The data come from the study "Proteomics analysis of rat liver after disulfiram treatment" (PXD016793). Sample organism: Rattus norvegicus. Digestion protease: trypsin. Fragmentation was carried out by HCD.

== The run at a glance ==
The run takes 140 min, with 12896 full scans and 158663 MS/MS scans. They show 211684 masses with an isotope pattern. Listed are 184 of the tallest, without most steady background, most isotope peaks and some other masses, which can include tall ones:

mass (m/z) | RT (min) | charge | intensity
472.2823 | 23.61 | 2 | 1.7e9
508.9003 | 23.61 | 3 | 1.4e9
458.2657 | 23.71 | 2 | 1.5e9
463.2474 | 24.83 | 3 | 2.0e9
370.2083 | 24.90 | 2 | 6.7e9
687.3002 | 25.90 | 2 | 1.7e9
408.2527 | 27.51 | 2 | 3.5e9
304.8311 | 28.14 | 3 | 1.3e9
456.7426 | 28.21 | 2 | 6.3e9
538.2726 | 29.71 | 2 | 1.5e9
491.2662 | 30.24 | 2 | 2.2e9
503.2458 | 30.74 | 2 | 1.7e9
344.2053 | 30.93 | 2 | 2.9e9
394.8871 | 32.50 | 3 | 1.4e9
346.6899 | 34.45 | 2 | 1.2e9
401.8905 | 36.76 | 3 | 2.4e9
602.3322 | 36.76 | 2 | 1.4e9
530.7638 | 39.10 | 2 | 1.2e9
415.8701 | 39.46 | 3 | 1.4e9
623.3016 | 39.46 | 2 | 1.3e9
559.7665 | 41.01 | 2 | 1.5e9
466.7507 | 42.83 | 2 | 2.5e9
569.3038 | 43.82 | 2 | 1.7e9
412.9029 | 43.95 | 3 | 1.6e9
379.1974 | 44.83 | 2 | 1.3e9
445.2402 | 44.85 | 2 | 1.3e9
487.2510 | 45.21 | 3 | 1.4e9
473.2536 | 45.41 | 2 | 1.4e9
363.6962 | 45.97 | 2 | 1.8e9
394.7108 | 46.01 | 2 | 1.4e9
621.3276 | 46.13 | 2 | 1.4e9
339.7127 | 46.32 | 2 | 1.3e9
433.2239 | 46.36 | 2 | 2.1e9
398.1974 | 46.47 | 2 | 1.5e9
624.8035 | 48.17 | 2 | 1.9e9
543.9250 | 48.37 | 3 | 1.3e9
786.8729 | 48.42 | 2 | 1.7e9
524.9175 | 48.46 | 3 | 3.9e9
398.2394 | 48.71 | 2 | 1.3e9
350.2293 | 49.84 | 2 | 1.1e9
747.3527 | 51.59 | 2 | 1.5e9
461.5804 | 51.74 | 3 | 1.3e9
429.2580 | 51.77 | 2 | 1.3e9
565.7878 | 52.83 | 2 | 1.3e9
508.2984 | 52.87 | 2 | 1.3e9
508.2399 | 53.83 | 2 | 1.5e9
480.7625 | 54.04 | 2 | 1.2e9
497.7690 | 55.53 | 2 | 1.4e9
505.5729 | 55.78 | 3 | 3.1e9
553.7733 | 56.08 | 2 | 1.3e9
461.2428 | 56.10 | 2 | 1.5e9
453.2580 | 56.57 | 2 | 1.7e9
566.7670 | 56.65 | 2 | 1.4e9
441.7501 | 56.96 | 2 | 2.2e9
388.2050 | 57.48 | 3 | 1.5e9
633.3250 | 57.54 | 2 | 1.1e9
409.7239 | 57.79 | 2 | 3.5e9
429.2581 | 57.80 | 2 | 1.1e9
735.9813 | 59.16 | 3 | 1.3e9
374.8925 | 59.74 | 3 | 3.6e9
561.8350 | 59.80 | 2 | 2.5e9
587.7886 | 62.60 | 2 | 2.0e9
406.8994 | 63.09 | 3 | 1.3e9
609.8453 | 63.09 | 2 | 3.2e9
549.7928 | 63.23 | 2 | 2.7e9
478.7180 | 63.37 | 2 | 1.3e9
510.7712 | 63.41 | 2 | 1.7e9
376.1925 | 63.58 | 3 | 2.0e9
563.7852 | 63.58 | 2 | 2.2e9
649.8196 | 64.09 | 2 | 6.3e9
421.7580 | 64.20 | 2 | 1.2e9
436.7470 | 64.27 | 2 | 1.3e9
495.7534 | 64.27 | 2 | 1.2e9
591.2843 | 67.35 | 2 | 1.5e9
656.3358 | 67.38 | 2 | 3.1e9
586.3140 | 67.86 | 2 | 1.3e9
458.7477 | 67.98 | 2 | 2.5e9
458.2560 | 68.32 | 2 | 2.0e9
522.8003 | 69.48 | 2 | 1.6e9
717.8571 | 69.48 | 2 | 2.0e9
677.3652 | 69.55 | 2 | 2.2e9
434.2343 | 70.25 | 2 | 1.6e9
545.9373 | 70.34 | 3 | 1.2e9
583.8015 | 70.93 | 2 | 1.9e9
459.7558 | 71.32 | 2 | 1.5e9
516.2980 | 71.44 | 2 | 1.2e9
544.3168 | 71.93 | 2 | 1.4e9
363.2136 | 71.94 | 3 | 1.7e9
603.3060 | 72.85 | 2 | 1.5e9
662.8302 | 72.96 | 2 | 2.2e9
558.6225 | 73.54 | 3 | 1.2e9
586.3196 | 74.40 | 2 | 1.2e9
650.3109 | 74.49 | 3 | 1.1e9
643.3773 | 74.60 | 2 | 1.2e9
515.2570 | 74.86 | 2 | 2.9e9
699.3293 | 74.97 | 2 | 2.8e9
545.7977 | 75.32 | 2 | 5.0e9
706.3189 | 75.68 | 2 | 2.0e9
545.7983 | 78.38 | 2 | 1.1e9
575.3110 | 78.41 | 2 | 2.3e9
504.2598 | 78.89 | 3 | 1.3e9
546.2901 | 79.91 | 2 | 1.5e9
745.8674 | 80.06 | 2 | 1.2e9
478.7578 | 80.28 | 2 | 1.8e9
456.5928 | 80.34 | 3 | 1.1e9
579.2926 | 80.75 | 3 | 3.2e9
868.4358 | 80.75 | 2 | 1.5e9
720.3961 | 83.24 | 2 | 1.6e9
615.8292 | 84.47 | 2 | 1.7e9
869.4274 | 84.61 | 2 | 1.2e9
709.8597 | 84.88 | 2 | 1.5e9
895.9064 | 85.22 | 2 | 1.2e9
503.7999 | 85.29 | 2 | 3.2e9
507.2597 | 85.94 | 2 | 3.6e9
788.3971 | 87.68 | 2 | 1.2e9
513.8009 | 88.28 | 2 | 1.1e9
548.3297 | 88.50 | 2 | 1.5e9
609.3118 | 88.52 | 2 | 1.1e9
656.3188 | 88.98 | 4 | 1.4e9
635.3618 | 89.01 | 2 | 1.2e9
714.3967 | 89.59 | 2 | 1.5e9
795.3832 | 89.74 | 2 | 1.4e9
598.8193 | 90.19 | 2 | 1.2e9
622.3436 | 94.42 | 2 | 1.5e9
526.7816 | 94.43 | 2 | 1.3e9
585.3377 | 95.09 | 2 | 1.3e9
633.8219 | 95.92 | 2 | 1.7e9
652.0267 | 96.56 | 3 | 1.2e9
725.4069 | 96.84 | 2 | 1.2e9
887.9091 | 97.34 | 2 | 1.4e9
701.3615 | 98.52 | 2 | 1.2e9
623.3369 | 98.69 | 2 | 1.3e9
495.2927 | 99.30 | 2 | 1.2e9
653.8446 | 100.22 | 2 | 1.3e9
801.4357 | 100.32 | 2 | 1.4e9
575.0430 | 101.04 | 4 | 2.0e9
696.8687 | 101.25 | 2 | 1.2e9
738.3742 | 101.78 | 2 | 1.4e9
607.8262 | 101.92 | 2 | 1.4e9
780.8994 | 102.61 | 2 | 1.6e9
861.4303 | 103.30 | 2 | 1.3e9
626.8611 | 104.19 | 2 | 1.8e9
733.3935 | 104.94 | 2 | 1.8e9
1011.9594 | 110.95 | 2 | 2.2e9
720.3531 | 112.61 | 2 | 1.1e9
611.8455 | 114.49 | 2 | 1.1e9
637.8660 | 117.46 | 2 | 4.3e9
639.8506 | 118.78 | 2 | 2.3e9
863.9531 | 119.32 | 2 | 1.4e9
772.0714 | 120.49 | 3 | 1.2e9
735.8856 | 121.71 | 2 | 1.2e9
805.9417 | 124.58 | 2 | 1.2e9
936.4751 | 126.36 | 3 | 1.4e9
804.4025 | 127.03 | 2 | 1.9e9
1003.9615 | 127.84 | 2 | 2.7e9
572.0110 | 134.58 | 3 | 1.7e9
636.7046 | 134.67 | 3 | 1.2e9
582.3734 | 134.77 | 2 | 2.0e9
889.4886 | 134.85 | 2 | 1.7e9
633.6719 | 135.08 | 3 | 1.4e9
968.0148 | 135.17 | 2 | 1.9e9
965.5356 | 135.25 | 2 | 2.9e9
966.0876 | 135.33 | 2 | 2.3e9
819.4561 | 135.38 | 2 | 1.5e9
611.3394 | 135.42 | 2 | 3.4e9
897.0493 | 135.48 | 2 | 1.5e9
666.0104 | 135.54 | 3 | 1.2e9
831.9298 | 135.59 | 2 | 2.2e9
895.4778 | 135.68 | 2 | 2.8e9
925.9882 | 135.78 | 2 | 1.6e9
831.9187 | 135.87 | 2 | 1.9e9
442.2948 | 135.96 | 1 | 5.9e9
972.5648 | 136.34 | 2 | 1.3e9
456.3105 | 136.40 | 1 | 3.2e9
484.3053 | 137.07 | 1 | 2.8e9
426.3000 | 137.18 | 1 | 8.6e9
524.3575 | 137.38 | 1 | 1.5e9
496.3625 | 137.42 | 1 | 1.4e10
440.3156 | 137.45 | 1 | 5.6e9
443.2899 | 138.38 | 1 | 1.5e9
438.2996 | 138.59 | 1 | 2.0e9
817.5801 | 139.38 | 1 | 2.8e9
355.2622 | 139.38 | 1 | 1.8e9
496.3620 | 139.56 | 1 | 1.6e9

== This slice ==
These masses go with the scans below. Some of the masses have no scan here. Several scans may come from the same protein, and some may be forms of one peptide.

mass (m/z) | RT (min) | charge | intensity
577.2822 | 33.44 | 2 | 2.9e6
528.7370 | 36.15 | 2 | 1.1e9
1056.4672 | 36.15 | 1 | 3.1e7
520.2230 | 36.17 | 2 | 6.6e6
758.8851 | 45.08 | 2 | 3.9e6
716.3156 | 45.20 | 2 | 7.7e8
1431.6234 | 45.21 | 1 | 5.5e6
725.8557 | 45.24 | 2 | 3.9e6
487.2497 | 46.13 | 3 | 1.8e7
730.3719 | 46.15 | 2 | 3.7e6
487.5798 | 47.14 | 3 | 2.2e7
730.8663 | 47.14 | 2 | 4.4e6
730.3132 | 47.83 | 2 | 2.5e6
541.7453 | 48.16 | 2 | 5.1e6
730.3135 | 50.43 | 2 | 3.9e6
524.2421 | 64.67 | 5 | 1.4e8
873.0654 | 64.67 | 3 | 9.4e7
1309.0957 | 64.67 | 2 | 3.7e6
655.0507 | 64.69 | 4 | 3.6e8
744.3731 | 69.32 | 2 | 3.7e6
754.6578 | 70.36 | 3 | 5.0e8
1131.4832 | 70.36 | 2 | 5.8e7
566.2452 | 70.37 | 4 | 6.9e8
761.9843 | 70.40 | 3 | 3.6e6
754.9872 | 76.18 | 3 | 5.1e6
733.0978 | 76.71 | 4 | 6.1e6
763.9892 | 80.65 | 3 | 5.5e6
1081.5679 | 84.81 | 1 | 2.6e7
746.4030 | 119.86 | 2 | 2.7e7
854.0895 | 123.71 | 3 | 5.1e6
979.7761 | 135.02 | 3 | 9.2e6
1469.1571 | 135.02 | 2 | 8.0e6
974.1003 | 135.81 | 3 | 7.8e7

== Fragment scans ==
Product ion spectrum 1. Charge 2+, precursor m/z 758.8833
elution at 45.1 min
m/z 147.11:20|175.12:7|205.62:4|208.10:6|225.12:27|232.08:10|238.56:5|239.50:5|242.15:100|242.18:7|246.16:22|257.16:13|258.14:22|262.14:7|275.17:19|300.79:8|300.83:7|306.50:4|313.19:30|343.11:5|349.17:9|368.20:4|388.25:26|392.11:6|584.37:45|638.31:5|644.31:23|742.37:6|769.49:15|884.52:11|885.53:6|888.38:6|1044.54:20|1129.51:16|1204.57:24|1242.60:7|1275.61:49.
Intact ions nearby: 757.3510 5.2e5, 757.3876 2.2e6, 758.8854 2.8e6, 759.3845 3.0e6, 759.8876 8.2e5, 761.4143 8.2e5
Explained peaks:
147.11 → y1+ +K
275.17 → y2+ +Q
388.25 → y3+ +L
584.37 → y5+ +PV
769.49 → y6+ +K[Carbamidomethyl]
884.52 → y7+ +D
1044.54 → y8+ +C[Carbamidomethyl]
1204.57 → y9+ +C[Carbamidomethyl]
1275.61 → y10+ +A
638.31 → y10++
242.15 → b2+ +LQ
313.19 → b3+ +A
1129.51 → b9+
1242.60 → b10+ +L
257.16 → y2-H2O+
258.14 → y2-NH3+
225.12 → b2-NH3+
232.08 → int. AC[Carbamidomethyl]
Best candidate: LQAC[Carbamidomethyl]C[Carbamidomethyl]DK[Carbamidomethyl]PVLQK
ID confidence: 75%
Alternatives: something else (prob. 25%)
From: Albumin (Alb, P02770), if the peptide is right

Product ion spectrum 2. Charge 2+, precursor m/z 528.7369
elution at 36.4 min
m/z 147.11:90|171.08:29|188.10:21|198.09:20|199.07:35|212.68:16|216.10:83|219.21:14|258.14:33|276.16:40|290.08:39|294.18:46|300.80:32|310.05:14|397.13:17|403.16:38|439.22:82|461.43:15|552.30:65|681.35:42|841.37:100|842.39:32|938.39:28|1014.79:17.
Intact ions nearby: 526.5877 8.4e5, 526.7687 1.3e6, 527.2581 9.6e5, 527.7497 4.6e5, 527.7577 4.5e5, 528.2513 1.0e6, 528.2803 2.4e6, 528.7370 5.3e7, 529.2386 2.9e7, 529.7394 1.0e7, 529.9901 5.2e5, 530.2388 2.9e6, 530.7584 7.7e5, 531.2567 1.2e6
Explained peaks:
147.11 → y1+ +K
276.16 → y2+ +E
439.22 → y3+ +Y
552.30 → y4+ +L
681.35 → y5+ +E
841.37 → y6+ +C[Carbamidomethyl]
216.10 → b2+ +TN
258.14 → y2-H2O+
938.39 → y7-NH3+
198.09 → b2-H2O+
199.07 → b2-NH3+
188.10 → a2+
290.08 → int. C[Carbamidomethyl]E
403.16 → int. C[Carbamidomethyl]EL
Best candidate: TNC[Carbamidomethyl]ELYEK
ID confidence: 99%
Alternatives: n/a
From: Albumin (Alb, P02770)

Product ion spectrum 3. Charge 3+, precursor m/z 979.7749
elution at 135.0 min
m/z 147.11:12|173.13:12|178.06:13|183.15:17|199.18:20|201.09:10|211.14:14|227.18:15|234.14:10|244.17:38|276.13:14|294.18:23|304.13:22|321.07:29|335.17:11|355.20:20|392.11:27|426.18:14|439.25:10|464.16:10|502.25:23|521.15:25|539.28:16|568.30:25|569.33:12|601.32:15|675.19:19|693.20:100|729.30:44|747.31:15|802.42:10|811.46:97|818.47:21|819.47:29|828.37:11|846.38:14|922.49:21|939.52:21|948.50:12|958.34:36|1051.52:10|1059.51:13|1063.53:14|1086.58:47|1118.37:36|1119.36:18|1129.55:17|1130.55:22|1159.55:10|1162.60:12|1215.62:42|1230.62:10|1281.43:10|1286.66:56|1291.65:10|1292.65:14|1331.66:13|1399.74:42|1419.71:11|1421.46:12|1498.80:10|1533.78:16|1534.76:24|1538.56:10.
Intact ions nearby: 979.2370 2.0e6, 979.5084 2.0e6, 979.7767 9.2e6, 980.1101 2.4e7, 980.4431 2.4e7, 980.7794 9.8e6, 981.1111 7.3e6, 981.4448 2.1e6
Explained peaks:
147.11 → y1+ +K
244.17 → y2+ +P
502.25 → y4+ +EE
601.32 → y5+ +V
811.46 → y7+ +PL
939.52 → y8+ +Q
1086.58 → y9+ +F
1215.62 → y10+ +E
1286.66 → y11+ +A
1399.74 → y12+ +L
1498.80 → y13+ +V
321.07 → b2+ +C[Carbamidomethyl]C[Carbamidomethyl]
392.11 → b3+ +A
521.15 → b4+ +E
693.20 → b6+ +GD
958.34 → b9+ +PPA
1118.37 → b10+ +C[Carbamidomethyl]
1281.43 → b11+ +Y
1538.56 → b14+ +GTV
355.20 → y3-H2O+
922.49 → y8-NH3+
675.19 → b6-H2O+
183.15 → int. PL-CO
201.09 → int. AE
211.14 → int. PL
276.13 → int. FQ
426.18 → int. PPAC[Carbamidomethyl]
439.25 → int. PLVE
568.30 → int. PLVEE
Best candidate: C[Carbamidomethyl]C[Carbamidomethyl]AEGDPPAC[Carbamidomethyl]YGTVLAEFQPLVEEPK
ID confidence: 99%
Alternatives: n/a
From: Albumin (Alb, P02770)

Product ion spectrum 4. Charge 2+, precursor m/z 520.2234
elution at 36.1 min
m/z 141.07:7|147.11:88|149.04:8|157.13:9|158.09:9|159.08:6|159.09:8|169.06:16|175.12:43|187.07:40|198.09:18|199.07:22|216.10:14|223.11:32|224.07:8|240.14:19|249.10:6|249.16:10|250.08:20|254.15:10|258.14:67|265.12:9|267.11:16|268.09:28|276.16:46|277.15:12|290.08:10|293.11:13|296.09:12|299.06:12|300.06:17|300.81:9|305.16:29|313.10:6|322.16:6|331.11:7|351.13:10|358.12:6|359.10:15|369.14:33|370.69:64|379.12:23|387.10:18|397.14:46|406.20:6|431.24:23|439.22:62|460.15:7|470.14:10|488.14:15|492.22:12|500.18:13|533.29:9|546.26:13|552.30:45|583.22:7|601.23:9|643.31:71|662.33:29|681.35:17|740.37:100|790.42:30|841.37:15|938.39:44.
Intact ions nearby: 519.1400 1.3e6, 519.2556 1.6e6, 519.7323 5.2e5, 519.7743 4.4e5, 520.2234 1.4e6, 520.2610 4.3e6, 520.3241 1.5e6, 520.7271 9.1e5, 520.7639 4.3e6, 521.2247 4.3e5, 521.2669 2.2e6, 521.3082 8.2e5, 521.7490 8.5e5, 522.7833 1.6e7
Compared with scan 2, this peptide measures about 17.03 Da lighter. Shared peaks include that scan's y1+, y2+, y3+, y4+, y5+ and y6+. Shifted by that mass: that scan's b2+ to 199.07.
Explained peaks:
147.11 → y1+ +K
276.16 → y2+ +E
439.22 → y3+ +Y
552.30 → y4+ +L
681.35 → y5+ +E
841.37 → y6+ +C[Carbamidomethyl]
938.39 → y7+ +N[Ammonia-loss]
199.07 → b2+ +TN[Ammonia-loss]
359.10 → b3+ +C[Carbamidomethyl]
488.14 → b4+ +E
601.23 → b5+ +L
258.14 → y2-H2O+
470.14 → b4-H2O+
583.22 → b5-H2O+
331.11 → a3+
387.10 → int. N[Ammonia-loss]C[Carbamidomethyl]E
406.20 → int. ELY
500.18 → int. N[Ammonia-loss]C[Carbamidomethyl]EL
Best candidate: TN[Ammonia-loss]C[Carbamidomethyl]ELYEK
ID confidence: 75%
Alternatives: something else (prob. 25%)
From: Albumin (Alb, P02770), if the peptide is right

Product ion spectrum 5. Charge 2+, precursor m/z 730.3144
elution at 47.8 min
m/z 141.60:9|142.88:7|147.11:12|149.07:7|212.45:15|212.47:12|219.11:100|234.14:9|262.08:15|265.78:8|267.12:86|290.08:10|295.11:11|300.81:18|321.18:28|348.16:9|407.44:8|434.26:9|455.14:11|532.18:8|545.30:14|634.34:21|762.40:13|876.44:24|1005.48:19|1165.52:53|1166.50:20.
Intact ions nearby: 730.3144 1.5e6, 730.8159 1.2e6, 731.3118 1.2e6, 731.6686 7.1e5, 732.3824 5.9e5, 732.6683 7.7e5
Explained peaks:
147.11 → y1+ +K
234.14 → y2+ +S
321.18 → y3+ +S
434.26 → y4+ +I
634.34 → y6+ +AT[Formyl]
762.40 → y7+ +Q
876.44 → y8+ +N
1005.48 → y9+ +E
1165.52 → y10+ +C[Carbamidomethyl]
295.11 → b2+ +YM
455.14 → b3+ +C[Carbamidomethyl]
545.30 → y5-H2O+
267.12 → a2+
262.08 → int. C[Carbamidomethyl]E-CO
290.08 → int. C[Carbamidomethyl]E
532.18 → int. C[Carbamidomethyl]ENQ
Best candidate: YMC[Carbamidomethyl]ENQAT[Formyl]ISSK
ID confidence: 85%
Alternatives: something else (prob. 15%)
From: Albumin (Alb, P02770)

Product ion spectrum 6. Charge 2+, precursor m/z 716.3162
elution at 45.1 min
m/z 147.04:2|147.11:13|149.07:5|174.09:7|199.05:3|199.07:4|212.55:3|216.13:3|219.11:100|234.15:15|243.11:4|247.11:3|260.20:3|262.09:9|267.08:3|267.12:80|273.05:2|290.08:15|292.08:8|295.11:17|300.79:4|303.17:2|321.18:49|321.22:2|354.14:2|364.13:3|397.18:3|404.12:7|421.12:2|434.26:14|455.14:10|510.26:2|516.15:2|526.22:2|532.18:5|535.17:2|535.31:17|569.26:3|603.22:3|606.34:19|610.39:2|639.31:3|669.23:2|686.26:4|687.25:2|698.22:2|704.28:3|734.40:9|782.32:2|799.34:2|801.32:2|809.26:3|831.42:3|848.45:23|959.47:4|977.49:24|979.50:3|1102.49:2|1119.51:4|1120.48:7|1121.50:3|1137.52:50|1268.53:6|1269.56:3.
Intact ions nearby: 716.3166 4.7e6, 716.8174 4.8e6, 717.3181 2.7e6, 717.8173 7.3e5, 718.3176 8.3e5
Against scan 5, the neutral mass is about 28.00 Da lighter. The peaks in common include that scan's b2+, b3+, y1+, y2+, y3+ and y4+. Shifted by that mass: scan 5's y6+ to 606.34, y7+ to 734.40, y8+ to 848.45, y9+ to 977.49, y10+ to 1137.52.
Explained peaks:
147.11 → y1+ +K
234.15 → y2+ +S
321.18 → y3+ +S
434.26 → y4+ +I
535.31 → y5+ +T
606.34 → y6+ +A
734.40 → y7+ +Q
848.45 → y8+ +N
977.49 → y9+ +E
1137.52 → y10+ +C[Carbamidomethyl]
569.26 → y10++
295.11 → b2+ +YM
455.14 → b3+ +C[Carbamidomethyl]
698.22 → b5+ +EN
216.13 → y2-H2O+
303.17 → y3-H2O+
831.42 → y8-NH3+
959.47 → y9-H2O+
1119.51 → y10-H2O+
1120.48 → y10-NH3+
809.26 → b6-NH3+
267.12 → a2+
243.11 → int. NQ
262.09 → int. C[Carbamidomethyl]E-CO
290.08 → int. C[Carbamidomethyl]E
292.08 → int. MC[Carbamidomethyl]
404.12 → int. C[Carbamidomethyl]EN
421.12 → int. MC[Carbamidomethyl]E
532.18 → int. C[Carbamidomethyl]ENQ
535.17 → int. MC[Carbamidomethyl]EN
Best candidate: YMC[Carbamidomethyl]ENQATISSK
ID confidence: 99%
Alternatives: n/a
From: Albumin (Alb, P02770)

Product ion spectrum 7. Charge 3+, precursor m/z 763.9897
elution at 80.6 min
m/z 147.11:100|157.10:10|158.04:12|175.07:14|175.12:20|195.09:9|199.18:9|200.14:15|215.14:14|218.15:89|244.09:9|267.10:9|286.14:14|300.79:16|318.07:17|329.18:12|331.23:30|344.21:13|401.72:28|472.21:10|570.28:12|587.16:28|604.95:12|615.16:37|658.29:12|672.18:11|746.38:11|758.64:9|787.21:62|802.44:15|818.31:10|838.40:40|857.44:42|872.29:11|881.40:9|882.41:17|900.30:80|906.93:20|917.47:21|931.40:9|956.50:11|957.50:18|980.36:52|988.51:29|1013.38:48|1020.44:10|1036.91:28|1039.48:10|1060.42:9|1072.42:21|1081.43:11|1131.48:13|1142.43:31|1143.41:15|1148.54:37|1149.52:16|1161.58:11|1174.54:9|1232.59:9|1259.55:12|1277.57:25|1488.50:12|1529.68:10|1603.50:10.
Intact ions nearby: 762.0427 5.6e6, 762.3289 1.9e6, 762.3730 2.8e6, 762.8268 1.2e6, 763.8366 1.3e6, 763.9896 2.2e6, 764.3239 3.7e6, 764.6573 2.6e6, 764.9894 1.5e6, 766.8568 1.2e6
Explained peaks:
147.11 → y1+ +K
218.15 → y2+ +A
331.23 → y3+ +L
344.21 → y6++ +RAE
802.44 → y7+ +D
401.72 → y7++
917.47 → y8+ +D
988.51 → y9+ +A
1148.54 → y10+ +C[Carbamidomethyl]
1277.57 → y11+ +E
838.40 → y15++
906.93 → y16++ +H
158.04 → b1+ +[Formyl]-E
318.07 → b2+ +C[Carbamidomethyl]
615.16 → b4+ +C[Carbamidomethyl]H
672.18 → b5+ +G
787.21 → b6+ +D
900.30 → b7+ +L
1013.38 → b8+ +L
1142.43 → b9+ +E
1488.50 → b12+ +C[Carbamidomethyl]AD
980.36 → b16++
1036.91 → b17++ +L
1072.42 → b18++ +A
200.14 → y2-H2O+
1259.55 → y11-H2O+
195.09 → int. HG
286.14 → int. GDL
472.21 → int. DRAE
Best candidate: [Formyl]-EC[Carbamidomethyl]C[Carbamidomethyl]HGDLLEC[Carbamidomethyl]ADDRAELAK
ID confidence: 90%
Alternatives: n/a
From: Albumin (Alb, P02770)

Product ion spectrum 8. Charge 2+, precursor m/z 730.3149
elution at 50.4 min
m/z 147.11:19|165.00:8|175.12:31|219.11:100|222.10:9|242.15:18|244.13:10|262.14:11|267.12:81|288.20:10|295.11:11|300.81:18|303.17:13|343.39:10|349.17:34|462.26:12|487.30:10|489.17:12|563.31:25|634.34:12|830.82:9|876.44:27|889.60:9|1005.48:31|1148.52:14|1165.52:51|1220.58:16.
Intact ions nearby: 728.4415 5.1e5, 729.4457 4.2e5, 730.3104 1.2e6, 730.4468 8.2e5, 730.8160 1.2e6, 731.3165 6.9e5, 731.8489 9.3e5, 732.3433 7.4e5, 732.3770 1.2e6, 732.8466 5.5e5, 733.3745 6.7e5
The same precursor as scan 5, but 3 min later. A modification may sit on another residue here, which would move the fragments between the two sites. Recurring here: that scan's b2+, y1+, y6+, y8+, y9+ and y10+.
Explained peaks:
147.11 → y1+ +K
262.14 → y2+ +S[Formyl]
349.17 → y3+ +S
462.26 → y4+ +I
563.31 → y5+ +T
634.34 → y6+ +A
876.44 → y8+ +NQ
1005.48 → y9+ +E
1165.52 → y10+ +C[Carbamidomethyl]
295.11 → b2+ +YM
244.13 → y2-H2O+
267.12 → a2+
Best candidate: YMC[Carbamidomethyl]ENQATISS[Formyl]K
ID confidence: 85%
Alternatives: something else (prob. 15%)
From: Albumin (Alb, P02770)

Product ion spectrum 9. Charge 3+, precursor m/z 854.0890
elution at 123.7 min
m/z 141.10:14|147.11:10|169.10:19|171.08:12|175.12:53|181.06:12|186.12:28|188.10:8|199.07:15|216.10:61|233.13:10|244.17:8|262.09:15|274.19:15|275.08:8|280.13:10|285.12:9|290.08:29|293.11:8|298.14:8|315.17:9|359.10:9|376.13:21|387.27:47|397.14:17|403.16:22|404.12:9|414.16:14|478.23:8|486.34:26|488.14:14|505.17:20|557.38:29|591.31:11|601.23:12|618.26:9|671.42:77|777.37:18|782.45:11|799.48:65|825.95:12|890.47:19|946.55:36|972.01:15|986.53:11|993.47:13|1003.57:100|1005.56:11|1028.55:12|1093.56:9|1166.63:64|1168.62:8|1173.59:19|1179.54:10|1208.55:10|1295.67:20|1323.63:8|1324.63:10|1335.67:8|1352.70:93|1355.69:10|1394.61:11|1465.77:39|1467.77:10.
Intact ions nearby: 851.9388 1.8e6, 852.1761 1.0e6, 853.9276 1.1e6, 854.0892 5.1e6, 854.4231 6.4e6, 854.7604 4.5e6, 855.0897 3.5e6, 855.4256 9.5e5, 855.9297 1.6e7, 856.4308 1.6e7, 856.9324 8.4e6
Explained peaks:
175.12 → y1+ +R
274.19 → y2+ +V
387.27 → y3+ +L
486.34 → y4+ +V
557.38 → y5+ +A
671.42 → y6+ +N
799.48 → y7+ +Q
946.55 → y8+ +F
1003.57 → y9+ +G
1166.63 → y10+ +Y
1295.67 → y11+ +E
1352.70 → y12+ +G
1465.77 → y13+ +L
825.95 → y14++ +K[Carbamidomethyl]
890.47 → y15++ +E
972.01 → y16++ +Y
1028.55 → y17++ +L
216.10 → b2+ +TN
376.13 → b3+ +C[Carbamidomethyl]
505.17 → b4+ +E
618.26 → b5+ +L
1208.55 → b9+
1394.61 → b11+ +GE
782.45 → y7-NH3+
986.53 → y9-NH3+
1335.67 → y12-NH3+
199.07 → b2-NH3+
359.10 → b3-NH3+
488.14 → b4-NH3+
601.23 → b5-NH3+
188.10 → a2+
262.09 → int. C[Carbamidomethyl]E-CO
275.08 → int. NC[Carbamidomethyl]
290.08 → int. C[Carbamidomethyl]E
293.11 → int. YE
315.17 → int. EK[Carbamidomethyl]
403.16 → int. C[Carbamidomethyl]EL
404.12 → int. NC[Carbamidomethyl]E
478.23 → int. YEK[Carbamidomethyl]
591.31 → int. LYEK[Carbamidomethyl]
Best candidate: TNC[Carbamidomethyl]ELYEK[Carbamidomethyl]LGEYGFQNAVLVR
ID confidence: 90%
Alternatives: n/a
From: Albumin (Alb, P02770)

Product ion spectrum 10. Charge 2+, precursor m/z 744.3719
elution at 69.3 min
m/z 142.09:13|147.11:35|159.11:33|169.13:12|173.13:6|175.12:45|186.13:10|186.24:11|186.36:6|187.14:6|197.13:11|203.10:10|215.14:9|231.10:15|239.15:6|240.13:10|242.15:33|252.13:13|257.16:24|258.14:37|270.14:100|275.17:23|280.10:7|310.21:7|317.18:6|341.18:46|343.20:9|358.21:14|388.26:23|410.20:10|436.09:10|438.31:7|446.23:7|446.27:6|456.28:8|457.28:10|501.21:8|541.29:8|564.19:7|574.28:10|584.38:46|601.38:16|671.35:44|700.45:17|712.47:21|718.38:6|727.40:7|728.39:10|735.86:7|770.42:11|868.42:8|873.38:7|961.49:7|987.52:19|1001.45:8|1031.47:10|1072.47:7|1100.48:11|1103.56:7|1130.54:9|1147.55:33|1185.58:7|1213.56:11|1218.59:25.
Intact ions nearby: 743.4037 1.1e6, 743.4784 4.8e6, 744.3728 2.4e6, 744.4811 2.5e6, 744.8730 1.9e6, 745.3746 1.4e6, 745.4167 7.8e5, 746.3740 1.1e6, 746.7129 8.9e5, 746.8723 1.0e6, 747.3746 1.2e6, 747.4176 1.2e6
Explained peaks:
147.11 → y1+ +K
275.17 → y2+ +Q
388.26 → y3+ +L
584.38 → y5+ +PV
712.47 → y6+ +K
987.52 → y8+ +C[Carbamidomethyl]D
1147.55 → y9+ +C[Carbamidomethyl]
574.28 → y9++
1218.59 → y10+ +A
142.09 → b1+ +[Formyl]-L
270.14 → b2+ +Q
341.18 → b3+ +A
501.21 → b4+ +C[Carbamidomethyl]
1100.48 → b9+
1213.56 → b10+ +L
257.16 → y2-H2O+
258.14 → y2-NH3+
1130.54 → y9-NH3+
252.13 → b2-H2O+
242.15 → a2+
735.86 → parent-NH3++
169.13 → int. PV-CO
197.13 → int. PV
310.21 → int. PVL
436.09 → int. C[Carbamidomethyl]C[Carbamidomethyl]D
438.31 → int. KPVL
564.19 → int. C[Carbamidomethyl]C[Carbamidomethyl]DK
Best candidate: [Formyl]-LQAC[Carbamidomethyl]C[Carbamidomethyl]DKPVLQK
ID confidence: 90%
Alternatives: n/a
From: Albumin (Alb, P02770)

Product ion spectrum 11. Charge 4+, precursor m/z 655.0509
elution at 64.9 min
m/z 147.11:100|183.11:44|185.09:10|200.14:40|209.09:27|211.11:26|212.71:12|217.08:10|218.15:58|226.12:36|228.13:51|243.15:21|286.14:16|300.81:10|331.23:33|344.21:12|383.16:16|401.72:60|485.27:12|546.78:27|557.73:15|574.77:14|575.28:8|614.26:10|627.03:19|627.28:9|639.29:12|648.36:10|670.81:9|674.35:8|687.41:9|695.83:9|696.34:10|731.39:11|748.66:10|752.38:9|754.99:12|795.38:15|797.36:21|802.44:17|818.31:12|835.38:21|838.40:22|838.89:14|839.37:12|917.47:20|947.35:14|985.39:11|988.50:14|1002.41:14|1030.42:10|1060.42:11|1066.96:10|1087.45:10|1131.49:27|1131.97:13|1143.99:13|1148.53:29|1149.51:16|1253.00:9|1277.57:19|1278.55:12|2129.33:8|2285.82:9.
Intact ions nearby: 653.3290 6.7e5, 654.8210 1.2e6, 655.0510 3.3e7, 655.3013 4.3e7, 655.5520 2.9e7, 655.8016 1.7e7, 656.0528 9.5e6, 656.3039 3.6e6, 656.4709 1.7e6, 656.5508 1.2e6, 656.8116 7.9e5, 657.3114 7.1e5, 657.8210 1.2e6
Relative to scan 7, the neutral mass is about 327.23 Da heavier. Recurring here: that scan's y6++, y7+, y7++, y8+, y9+, y10+, y11+ and y15++. Moved by the same mass, divided by the ion's charge: that scan's b1+ to 485.27 (b4+ here), b16++ to 1143.99 (b19++ here).
Explained peaks:
147.11 → y1+ +K
218.15 → y2+ +A
331.23 → y3+ +L
687.41 → y6+ +RAE
344.21 → y6++
802.44 → y7+ +D
401.72 → y7++
917.47 → y8+ +D
988.50 → y9+ +A
1148.53 → y10+ +C[Carbamidomethyl]
574.77 → y10++
1277.57 → y11+ +E
639.29 → y11++
695.83 → y12++ +L
752.38 → y13++ +L
838.40 → y15++ +GD
1066.96 → y18++ +C[Carbamidomethyl]C[Carbamidomethyl]H
1131.49 → y19++ +E
797.36 → y20+++ +K
835.38 → y21+++ +N
228.13 → b2+ +IN
485.27 → b4+ +KE
557.73 → b9++
614.26 → b10++ +L
670.81 → b11++ +L
1143.99 → b19++
211.11 → b2-NH3+
200.14 → a2+
243.15 → int. NK
286.14 → int. GDL
696.34 → y12++ iso1
Best candidate: INKEC[Carbamidomethyl]C[Carbamidomethyl]HGDLLEC[Carbamidomethyl]ADDRAELAK
ID confidence: 99%
Alternatives: n/a
From: Albumin (Alb, P02770)

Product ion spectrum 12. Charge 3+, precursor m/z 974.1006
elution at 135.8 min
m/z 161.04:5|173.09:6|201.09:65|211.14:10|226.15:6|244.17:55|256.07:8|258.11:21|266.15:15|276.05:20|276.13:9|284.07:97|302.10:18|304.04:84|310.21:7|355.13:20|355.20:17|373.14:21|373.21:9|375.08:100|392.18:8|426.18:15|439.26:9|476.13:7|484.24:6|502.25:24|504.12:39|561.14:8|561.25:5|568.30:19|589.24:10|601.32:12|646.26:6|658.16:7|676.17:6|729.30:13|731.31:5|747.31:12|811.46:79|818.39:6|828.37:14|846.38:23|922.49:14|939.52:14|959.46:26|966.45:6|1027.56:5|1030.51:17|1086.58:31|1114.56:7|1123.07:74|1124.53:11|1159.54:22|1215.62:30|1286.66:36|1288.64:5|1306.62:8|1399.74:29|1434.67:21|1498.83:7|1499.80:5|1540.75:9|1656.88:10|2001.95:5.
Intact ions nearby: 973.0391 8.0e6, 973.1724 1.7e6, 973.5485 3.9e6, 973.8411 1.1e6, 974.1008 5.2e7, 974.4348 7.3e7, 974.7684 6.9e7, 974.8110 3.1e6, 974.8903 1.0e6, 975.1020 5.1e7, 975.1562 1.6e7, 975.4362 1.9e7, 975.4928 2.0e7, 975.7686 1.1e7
Explained peaks: nothing assigned
Best candidate: no peptide assigned

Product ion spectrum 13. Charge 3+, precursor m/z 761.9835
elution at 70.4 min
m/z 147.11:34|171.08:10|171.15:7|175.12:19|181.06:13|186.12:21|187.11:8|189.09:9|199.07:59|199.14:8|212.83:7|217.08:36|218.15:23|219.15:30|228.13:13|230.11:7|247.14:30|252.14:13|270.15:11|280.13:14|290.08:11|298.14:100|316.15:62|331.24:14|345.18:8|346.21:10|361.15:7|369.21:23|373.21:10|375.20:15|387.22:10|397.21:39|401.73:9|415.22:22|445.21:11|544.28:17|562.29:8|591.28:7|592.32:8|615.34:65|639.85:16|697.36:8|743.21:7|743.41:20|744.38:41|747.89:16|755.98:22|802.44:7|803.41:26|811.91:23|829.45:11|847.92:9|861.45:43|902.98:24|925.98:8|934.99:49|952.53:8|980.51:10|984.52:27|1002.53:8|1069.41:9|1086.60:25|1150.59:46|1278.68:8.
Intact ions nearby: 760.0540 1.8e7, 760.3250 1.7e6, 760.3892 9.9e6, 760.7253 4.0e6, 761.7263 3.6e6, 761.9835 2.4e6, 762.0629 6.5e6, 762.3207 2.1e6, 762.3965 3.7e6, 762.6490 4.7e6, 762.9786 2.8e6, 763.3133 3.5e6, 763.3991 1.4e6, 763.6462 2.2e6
Explained peaks: nothing assigned
Best candidate: no reliable match

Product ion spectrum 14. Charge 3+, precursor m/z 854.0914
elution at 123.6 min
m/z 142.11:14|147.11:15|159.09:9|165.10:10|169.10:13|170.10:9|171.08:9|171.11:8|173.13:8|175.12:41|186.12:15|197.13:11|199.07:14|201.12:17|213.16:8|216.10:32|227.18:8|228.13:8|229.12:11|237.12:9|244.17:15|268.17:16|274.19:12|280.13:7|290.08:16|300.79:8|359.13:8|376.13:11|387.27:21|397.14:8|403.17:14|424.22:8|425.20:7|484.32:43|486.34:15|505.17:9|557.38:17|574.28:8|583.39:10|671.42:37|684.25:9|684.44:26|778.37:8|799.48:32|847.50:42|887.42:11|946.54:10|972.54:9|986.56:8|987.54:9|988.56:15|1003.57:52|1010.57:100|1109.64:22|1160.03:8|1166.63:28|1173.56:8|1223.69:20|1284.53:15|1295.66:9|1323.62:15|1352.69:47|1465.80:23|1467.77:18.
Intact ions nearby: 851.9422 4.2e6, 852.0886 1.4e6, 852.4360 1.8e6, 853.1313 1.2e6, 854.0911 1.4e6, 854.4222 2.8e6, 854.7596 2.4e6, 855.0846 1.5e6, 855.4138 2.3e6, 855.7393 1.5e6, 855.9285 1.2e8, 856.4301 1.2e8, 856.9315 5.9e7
The same precursor as scan 9 and at about the same time. Shared peaks include that scan's y5+, y6+, y7+, y8+, y9+, y10+, y11+ and y12+.
Explained peaks:
175.12 → y1+ +R
274.19 → y2+ +V
387.27 → y3+ +L
486.34 → y4+ +V
557.38 → y5+ +A
671.42 → y6+ +N
799.48 → y7+ +Q
946.54 → y8+ +F
1003.57 → y9+ +G
1166.63 → y10+ +Y
1295.66 → y11+ +E
1352.69 → y12+ +G
216.10 → b2+ +TN
376.13 → b3+ +C[Carbamidomethyl]
505.17 → b4+ +E
199.07 → b2-NH3+
403.17 → int. C[Carbamidomethyl]EL
Best candidate: TNC[Carbamidomethyl]ELYEK[Carbamidomethyl]LGEYGFQNAVLVR
ID confidence: 65%
Alternatives: TNC[Carbamidomethyl]ELYE[Carbamidomethyl]KLGEYGFQNAVLVR (prob. 10%); something else (prob. 25%)
From: Albumin (Alb, P02770), if the peptide is right

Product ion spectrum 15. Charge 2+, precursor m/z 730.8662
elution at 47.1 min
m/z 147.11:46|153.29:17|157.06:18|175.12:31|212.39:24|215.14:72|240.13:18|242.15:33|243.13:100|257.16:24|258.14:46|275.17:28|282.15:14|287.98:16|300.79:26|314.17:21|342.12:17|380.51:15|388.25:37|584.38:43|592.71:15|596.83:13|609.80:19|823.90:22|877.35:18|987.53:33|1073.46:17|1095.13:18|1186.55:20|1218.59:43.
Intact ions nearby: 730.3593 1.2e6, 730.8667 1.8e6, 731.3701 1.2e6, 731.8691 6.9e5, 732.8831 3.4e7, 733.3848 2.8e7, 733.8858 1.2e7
Against scan 10, this peptide measures about 27.01 Da lighter. Recurring here: scan 10's y1+, y2+, y3+, y5+, y8+ and y10+. Shifted by that mass: that scan's b2+ to 243.13, b3+ to 314.17, b9+ to 1073.46, b10+ to 1186.55.
Explained peaks:
147.11 → y1+ +K
275.17 → y2+ +Q
388.25 → y3+ +L
584.38 → y5+ +PV
987.53 → y8+ +C[Carbamidomethyl]DK
1218.59 → y10+ +AC[Carbamidomethyl]
609.80 → y10++
243.13 → b2+ +LQ[Deamidated]
314.17 → b3+ +A
877.35 → b7+
1073.46 → b9+ +PV
1186.55 → b10+ +L
257.16 → y2-H2O+
258.14 → y2-NH3+
215.14 → a2+
242.15 → int. LQ
Best candidate: LQ[Deamidated]AC[Carbamidomethyl]C[Carbamidomethyl]DKPVLQK
ID confidence: 98%
Alternatives: n/a
From: Albumin (Alb, P02770)

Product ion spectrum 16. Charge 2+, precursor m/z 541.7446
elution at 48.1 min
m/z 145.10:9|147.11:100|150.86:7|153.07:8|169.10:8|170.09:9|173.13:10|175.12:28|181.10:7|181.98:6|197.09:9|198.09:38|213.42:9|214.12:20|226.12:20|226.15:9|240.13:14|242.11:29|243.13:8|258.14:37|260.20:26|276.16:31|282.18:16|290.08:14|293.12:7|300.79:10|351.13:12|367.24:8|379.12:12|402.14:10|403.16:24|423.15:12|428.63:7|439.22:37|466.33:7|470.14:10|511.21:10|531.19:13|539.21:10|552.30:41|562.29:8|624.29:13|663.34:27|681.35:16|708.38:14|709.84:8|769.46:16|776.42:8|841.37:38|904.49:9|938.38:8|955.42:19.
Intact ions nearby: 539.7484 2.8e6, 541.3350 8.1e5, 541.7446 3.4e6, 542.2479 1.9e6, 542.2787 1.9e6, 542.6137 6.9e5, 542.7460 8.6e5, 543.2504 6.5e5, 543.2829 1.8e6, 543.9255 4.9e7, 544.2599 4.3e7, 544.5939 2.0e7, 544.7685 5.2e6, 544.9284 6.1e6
Compared with scan 2, this peptide measures about 26.02 Da heavier. Shared peaks include that scan's y1+, y2+, y3+, y4+, y5+ and y6+. Shifted by that mass: that scan's b2+ to 242.11.
Explained peaks:
147.11 → y1+ +K
276.16 → y2+ +E
439.22 → y3+ +Y
552.30 → y4+ +L
681.35 → y5+ +E
841.37 → y6+ +C[Carbamidomethyl]
955.42 → y7+ +N
242.11 → b2+ +[Delta:H(2)C(2)]-TN
402.14 → b3+ +C[Carbamidomethyl]
531.19 → b4+ +E
258.14 → y2-H2O+
663.34 → y5-H2O+
938.38 → y7-NH3+
214.12 → a2+
243.13 → int. EL
290.08 → int. C[Carbamidomethyl]E
293.12 → int. YE
403.16 → int. C[Carbamidomethyl]EL
Best candidate: [Delta:H(2)C(2)]-TNC[Carbamidomethyl]ELYEK
ID confidence: 90%
Alternatives: n/a
From: Albumin (Alb, P02770)

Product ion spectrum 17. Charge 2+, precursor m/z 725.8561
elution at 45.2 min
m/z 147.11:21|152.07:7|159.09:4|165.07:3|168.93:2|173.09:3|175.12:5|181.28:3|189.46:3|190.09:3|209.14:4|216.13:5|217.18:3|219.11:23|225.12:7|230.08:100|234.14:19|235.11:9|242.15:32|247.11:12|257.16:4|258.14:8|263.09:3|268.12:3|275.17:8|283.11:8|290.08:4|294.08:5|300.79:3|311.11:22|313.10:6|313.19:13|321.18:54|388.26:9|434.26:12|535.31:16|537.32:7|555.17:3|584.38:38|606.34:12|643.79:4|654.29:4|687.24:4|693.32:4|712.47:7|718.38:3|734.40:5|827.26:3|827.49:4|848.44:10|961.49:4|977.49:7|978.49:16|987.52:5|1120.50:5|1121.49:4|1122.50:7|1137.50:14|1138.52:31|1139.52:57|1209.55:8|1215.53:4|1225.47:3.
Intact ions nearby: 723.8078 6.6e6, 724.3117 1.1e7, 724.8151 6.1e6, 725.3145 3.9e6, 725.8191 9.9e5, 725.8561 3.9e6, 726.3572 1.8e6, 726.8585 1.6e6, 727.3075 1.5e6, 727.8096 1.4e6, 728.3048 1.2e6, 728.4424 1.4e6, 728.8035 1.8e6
Relative to scan 15, the neutral mass is about 10.02 Da lighter. Shared peaks include scan 15's y1+, y2+, y3+ and y5+.
Explained peaks:
147.11 → y1+ +K
275.17 → y2+ +Q
388.26 → y3+ +L
584.38 → y5+ +PV
712.47 → y6+ +K
978.49 → y8+ +C[Trioxidation]D
1138.52 → y9+ +C[Carbamidomethyl]
1209.55 → y10+ +A
242.15 → b2+ +LQ
313.19 → b3+ +A
257.16 → y2-H2O+
258.14 → y2-NH3+
1120.50 → y9-H2O+
1121.49 → y9-NH3+
225.12 → b2-NH3+
643.79 → b11-H2O++
Best candidate: LQAC[Carbamidomethyl]C[Trioxidation]DKPVLQK
ID confidence: 90%
Alternatives: n/a
From: Albumin (Alb, P02770)

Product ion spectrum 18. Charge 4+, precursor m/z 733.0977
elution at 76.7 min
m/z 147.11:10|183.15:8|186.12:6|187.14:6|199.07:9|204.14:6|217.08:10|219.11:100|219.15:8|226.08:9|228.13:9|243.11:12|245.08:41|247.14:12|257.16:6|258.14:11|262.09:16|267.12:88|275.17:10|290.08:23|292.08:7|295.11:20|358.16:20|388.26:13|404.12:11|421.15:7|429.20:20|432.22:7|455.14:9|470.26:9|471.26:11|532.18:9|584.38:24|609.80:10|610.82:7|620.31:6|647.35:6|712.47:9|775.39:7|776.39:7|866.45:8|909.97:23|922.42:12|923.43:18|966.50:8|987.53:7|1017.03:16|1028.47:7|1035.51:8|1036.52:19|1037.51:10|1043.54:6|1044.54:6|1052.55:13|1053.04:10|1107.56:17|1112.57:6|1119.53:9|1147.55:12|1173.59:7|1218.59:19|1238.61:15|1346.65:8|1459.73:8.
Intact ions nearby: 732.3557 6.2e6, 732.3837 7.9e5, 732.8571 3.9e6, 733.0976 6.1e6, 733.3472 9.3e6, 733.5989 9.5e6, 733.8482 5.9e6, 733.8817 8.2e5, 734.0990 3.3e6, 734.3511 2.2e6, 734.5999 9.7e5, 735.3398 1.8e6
Against scan 6, this peptide measures about 1497.74 Da heavier. The peaks in common include scan 6's b2+, b3+ and y1+.
Explained peaks:
147.11 → y1+ +K
275.17 → y2+ +Q
388.26 → y3+ +L
584.38 → y5+ +PV
712.47 → y6+ +K
987.53 → y8+ +C[Carbamidomethyl]D
1147.55 → y9+ +C[Carbamidomethyl]
1218.59 → y10+ +A
609.80 → y10++
1346.65 → y11+ +Q
1459.73 → y12+ +L
866.45 → y14++ +SK[Carbamidomethyl]
909.97 → y15++ +S
966.50 → y16++ +I
1017.03 → y17++ +T
1052.55 → y18++ +A
1173.59 → y20++ +NQ
295.11 → b2+ +YM
455.14 → b3+ +C[Carbamidomethyl]
257.16 → y2-H2O+
258.14 → y2-NH3+
1043.54 → y18-H2O++
1107.56 → y19-H2O++
267.12 → a2+
404.12 → int. C[Carbamidomethyl]EN
532.18 → int. C[Carbamidomethyl]ENQ
Best candidate: YMC[Carbamidomethyl]ENQATISSK[Carbamidomethyl]LQAC[Carbamidomethyl]C[Carbamidomethyl]DKPVLQK
ID confidence: 75%
Alternatives: something else (prob. 25%)
From: Albumin (Alb, P02770), if the peptide is right

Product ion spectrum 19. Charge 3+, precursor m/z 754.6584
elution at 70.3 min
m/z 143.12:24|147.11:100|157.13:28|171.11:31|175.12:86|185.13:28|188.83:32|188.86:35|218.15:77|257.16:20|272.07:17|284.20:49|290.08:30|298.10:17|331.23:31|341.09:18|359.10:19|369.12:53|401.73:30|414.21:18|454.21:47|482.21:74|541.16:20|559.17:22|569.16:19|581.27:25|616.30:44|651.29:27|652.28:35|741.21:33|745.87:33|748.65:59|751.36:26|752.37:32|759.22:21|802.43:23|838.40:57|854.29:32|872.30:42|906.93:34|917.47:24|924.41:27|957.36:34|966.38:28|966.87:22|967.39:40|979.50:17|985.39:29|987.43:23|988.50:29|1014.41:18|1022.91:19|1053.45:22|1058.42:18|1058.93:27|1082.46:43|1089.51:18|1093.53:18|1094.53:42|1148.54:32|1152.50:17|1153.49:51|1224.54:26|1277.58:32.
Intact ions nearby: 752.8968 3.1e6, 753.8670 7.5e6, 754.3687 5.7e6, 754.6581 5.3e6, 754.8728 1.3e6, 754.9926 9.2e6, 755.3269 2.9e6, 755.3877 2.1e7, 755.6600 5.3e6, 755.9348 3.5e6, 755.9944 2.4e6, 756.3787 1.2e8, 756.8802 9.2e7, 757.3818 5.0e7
Against scan 7, this peptide measures about 27.99 Da lighter. Shared peaks include scan 7's y7+, y7++, y8+, y9+, y10+, y11+, y15++ and y16++. Shifted by that mass, divided by the ion's charge: scan 7's b2+ to 290.08, b6+ to 759.22, b7+ to 872.30, b8+ to 985.39, b17++ to 1022.91.
Explained peaks:
147.11 → y1+ +K
218.15 → y2+ +A
331.23 → y3+ +L
802.43 → y7+
401.73 → y7++
917.47 → y8+ +D
988.50 → y9+ +A
1148.54 → y10+ +C[Carbamidomethyl]
1277.58 → y11+ +E
752.37 → y13++ +LL
838.40 → y15++ +GD
906.93 → y16++ +H
290.08 → b2+ +EC[Carbamidomethyl]
759.22 → b6+
872.30 → b7+ +L
985.39 → b8+ +L
1022.91 → b17++
1058.42 → b18++ +A
272.07 → b2-H2O+
569.16 → b4-H2O+
741.21 → b6-H2O+
854.29 → b7-H2O+
957.36 → b16-H2O++
1014.41 → b17-NH3++
748.65 → parent-H2O+++
157.13 → int. LA-CO
185.13 → int. LA
298.10 → int. C[Carbamidomethyl]H
1058.93 → b18++ iso1
Best candidate: EC[Carbamidomethyl]C[Carbamidomethyl]HGDLLEC[Carbamidomethyl]ADDRAELAK
ID confidence: 99%
Alternatives: n/a
From: Albumin (Alb, P02770)

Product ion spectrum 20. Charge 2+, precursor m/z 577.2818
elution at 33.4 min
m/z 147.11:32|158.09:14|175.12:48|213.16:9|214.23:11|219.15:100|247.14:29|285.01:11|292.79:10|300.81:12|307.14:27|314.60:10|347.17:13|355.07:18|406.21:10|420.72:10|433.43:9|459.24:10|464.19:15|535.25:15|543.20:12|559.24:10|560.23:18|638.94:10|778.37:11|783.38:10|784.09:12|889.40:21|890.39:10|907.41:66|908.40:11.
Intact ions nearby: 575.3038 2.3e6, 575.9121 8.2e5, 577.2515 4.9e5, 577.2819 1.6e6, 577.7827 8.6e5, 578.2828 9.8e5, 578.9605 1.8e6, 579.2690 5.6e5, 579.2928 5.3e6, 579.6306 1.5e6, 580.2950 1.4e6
Explained peaks:
147.11 → y1+ +K
307.14 → y2+ +C[Carbamidomethyl]
406.21 → y3+ +V
778.37 → y6+ +DKE
907.41 → y7+ +E
247.14 → b2+ +FV
889.40 → y7-H2O+
890.39 → y7-NH3+
219.15 → a2+
Best candidate: FVEDKEVC[Carbamidomethyl]K
ID confidence: 99%
Alternatives: n/a
From: Albumin (Alb, P02770)

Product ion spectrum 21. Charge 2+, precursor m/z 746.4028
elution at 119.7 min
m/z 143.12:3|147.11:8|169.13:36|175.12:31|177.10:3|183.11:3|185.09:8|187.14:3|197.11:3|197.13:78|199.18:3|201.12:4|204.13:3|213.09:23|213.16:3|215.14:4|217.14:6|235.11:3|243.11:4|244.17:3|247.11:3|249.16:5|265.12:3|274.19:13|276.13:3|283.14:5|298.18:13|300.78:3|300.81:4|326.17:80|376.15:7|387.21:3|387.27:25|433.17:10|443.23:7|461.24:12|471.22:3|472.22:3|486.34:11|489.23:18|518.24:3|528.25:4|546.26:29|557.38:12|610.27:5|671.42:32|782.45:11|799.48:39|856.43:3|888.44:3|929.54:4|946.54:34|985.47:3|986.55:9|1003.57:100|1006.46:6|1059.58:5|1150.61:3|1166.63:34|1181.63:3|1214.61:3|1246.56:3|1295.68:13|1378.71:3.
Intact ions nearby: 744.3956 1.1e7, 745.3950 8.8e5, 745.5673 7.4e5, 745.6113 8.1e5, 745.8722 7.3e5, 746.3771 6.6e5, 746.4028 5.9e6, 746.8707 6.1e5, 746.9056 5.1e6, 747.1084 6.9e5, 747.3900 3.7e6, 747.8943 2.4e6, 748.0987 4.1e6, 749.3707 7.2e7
Compared with scan 9, the neutral mass is about 1068.45 Da lighter. Shared peaks include scan 9's y4+, y5+, y6+, y7+, y8+, y9+, y10+ and y11+.
Explained peaks:
175.12 → y1+ +R
274.19 → y2+ +V
387.27 → y3+ +L
486.34 → y4+ +V
557.38 → y5+ +A
671.42 → y6+ +N
799.48 → y7+ +Q
946.54 → y8+ +F
1003.57 → y9+ +G
1166.63 → y10+ +Y
1295.68 → y11+ +E
197.13 → b2+ +[Delta:H(2)C(2)]-LG
326.17 → b3+ +E
489.23 → b4+ +Y
546.26 → b5+ +G
1006.46 → b9+
782.45 → y7-NH3+
986.55 → y9-NH3+
471.22 → b4-H2O+
528.25 → b5-H2O+
169.13 → a2+
298.18 → a3+
461.24 → a4+
213.16 → int. VL
276.13 → int. FQ
Best candidate: [Delta:H(2)C(2)]-LGEYGFQNAVLVR
ID confidence: 75%
Alternatives: something else (prob. 25%)
From: Albumin (Alb, P02770), if the peptide is right

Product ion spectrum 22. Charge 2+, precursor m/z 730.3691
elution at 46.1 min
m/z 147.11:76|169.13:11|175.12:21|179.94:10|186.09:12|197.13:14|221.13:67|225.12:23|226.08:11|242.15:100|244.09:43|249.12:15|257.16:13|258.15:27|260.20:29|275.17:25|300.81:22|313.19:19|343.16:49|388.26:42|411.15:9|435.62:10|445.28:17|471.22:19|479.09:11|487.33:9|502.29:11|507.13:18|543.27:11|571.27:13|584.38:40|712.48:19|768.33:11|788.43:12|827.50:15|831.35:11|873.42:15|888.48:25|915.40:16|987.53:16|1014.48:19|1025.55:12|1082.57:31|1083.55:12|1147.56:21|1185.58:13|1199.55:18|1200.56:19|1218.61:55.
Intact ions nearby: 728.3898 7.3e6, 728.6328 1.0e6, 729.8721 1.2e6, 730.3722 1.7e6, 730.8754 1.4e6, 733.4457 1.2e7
Against scan 15, the neutral mass is about 0.99 Da lighter. Recurring here: that scan's y1+, y2+, y3+, y5+, y8+ and y10+. Moved by the same mass: that scan's b10+ to 1185.58.
Explained peaks:
147.11 → y1+ +K
275.17 → y2+ +Q
388.26 → y3+ +L
487.33 → y4+ +V
584.38 → y5+ +P
712.48 → y6+ +K
827.50 → y7+ +D
987.53 → y8+ +C[Carbamidomethyl]
1147.56 → y9+ +C[Carbamidomethyl]
1218.61 → y10+ +A
242.15 → b2+ +LQ
313.19 → b3+ +A
1185.58 → b10+
257.16 → y2-H2O+
258.15 → y2-NH3+
225.12 → b2-NH3+
169.13 → int. PV-CO
197.13 → int. PV
Best candidate: LQAC[Carbamidomethyl]C[Carbamidomethyl]DKPVLQK
ID confidence: 90%
Alternatives: n/a
From: Albumin (Alb, P02770)

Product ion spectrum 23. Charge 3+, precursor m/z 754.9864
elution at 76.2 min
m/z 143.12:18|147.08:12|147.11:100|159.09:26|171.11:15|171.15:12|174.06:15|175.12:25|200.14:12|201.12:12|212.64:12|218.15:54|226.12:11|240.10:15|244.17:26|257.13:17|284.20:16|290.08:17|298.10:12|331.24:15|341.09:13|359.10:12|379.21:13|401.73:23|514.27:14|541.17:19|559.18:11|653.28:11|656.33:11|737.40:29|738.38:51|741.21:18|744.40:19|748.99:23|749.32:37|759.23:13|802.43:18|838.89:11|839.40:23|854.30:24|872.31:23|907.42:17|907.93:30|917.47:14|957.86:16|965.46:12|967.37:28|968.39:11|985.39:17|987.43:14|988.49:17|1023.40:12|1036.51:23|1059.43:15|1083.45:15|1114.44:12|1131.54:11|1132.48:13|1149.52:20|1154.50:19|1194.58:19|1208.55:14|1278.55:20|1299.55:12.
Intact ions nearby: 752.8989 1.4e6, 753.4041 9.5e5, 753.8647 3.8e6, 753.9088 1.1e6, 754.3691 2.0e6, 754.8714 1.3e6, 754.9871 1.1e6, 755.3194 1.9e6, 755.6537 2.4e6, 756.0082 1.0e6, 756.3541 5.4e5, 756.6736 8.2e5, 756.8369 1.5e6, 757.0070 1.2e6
Explained peaks: nothing assigned
Best candidate: unassigned

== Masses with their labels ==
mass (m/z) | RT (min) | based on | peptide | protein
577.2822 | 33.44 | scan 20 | FVEDKEVC[Carbamidomethyl]K | Alb
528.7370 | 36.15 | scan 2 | TNC[Carbamidomethyl]ELYEK | Alb
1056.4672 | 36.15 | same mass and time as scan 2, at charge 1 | TNC[Carbamidomethyl]ELYEK | Alb
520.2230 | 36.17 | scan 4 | TN[Ammonia-loss]C[Carbamidomethyl]ELYEK (uncertain) | Alb, if the peptide is right
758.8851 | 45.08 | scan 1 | LQAC[Carbamidomethyl]C[Carbamidomethyl]DK[Carbamidomethyl]PVLQK (uncertain) | Alb, if the peptide is right
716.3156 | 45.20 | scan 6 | YMC[Carbamidomethyl]ENQATISSK | Alb
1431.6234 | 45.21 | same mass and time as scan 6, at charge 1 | YMC[Carbamidomethyl]ENQATISSK | Alb
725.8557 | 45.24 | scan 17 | LQAC[Carbamidomethyl]C[Trioxidation]DKPVLQK | Alb
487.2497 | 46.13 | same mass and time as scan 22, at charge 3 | LQAC[Carbamidomethyl]C[Carbamidomethyl]DKPVLQK | Alb
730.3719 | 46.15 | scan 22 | LQAC[Carbamidomethyl]C[Carbamidomethyl]DKPVLQK | Alb
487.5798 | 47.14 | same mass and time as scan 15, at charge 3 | LQ[Deamidated]AC[Carbamidomethyl]C[Carbamidomethyl]DKPVLQK | Alb
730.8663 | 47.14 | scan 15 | LQ[Deamidated]AC[Carbamidomethyl]C[Carbamidomethyl]DKPVLQK | Alb
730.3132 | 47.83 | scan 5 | YMC[Carbamidomethyl]ENQAT[Formyl]ISSK | Alb
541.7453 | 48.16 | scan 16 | [Delta:H(2)C(2)]-TNC[Carbamidomethyl]ELYEK | Alb
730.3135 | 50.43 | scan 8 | YMC[Carbamidomethyl]ENQATISS[Formyl]K | Alb
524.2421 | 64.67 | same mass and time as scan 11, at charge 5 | INKEC[Carbamidomethyl]C[Carbamidomethyl]HGDLLEC[Carbamidomethyl]ADDRAELAK | Alb
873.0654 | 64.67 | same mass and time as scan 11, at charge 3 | INKEC[Carbamidomethyl]C[Carbamidomethyl]HGDLLEC[Carbamidomethyl]ADDRAELAK | Alb
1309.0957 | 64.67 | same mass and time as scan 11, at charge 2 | INKEC[Carbamidomethyl]C[Carbamidomethyl]HGDLLEC[Carbamidomethyl]ADDRAELAK | Alb
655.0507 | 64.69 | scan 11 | INKEC[Carbamidomethyl]C[Carbamidomethyl]HGDLLEC[Carbamidomethyl]ADDRAELAK | Alb
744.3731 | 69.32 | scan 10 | [Formyl]-LQAC[Carbamidomethyl]C[Carbamidomethyl]DKPVLQK | Alb
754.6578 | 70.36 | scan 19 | EC[Carbamidomethyl]C[Carbamidomethyl]HGDLLEC[Carbamidomethyl]ADDRAELAK | Alb
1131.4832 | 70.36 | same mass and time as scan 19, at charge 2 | EC[Carbamidomethyl]C[Carbamidomethyl]HGDLLEC[Carbamidomethyl]ADDRAELAK | Alb
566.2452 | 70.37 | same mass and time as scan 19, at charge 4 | EC[Carbamidomethyl]C[Carbamidomethyl]HGDLLEC[Carbamidomethyl]ADDRAELAK | Alb
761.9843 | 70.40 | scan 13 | not assigned | -
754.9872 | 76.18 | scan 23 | not assigned | -
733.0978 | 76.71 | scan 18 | YMC[Carbamidomethyl]ENQATISSK[Carbamidomethyl]LQAC[Carbamidomethyl]C[Carbamidomethyl]DKPVLQK (uncertain) | Alb, if the peptide is right
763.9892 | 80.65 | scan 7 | [Formyl]-EC[Carbamidomethyl]C[Carbamidomethyl]HGDLLEC[Carbamidomethyl]ADDRAELAK | Alb
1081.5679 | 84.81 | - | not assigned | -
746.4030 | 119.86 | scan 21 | [Delta:H(2)C(2)]-LGEYGFQNAVLVR (uncertain) | Alb, if the peptide is right
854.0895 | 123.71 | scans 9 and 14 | TNC[Carbamidomethyl]ELYEK[Carbamidomethyl]LGEYGFQNAVLVR | Alb
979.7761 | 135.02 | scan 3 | C[Carbamidomethyl]C[Carbamidomethyl]AEGDPPAC[Carbamidomethyl]YGTVLAEFQPLVEEPK | Alb
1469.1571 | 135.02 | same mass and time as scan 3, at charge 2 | C[Carbamidomethyl]C[Carbamidomethyl]AEGDPPAC[Carbamidomethyl]YGTVLAEFQPLVEEPK | Alb
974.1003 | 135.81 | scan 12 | not assigned | -

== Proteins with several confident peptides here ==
- Scans 2, 3, 5, 6, 7, 8, 9, 10, 11, 15, 16, 17, 19, 20 and 22: 8 peptides of Albumin (Alb, P02770). These scans cover residues 265-310, 333-341, 384-409 and 414-434 of its 608 residues. Scans 1, 4, 14, 18 and 21 may belong here too.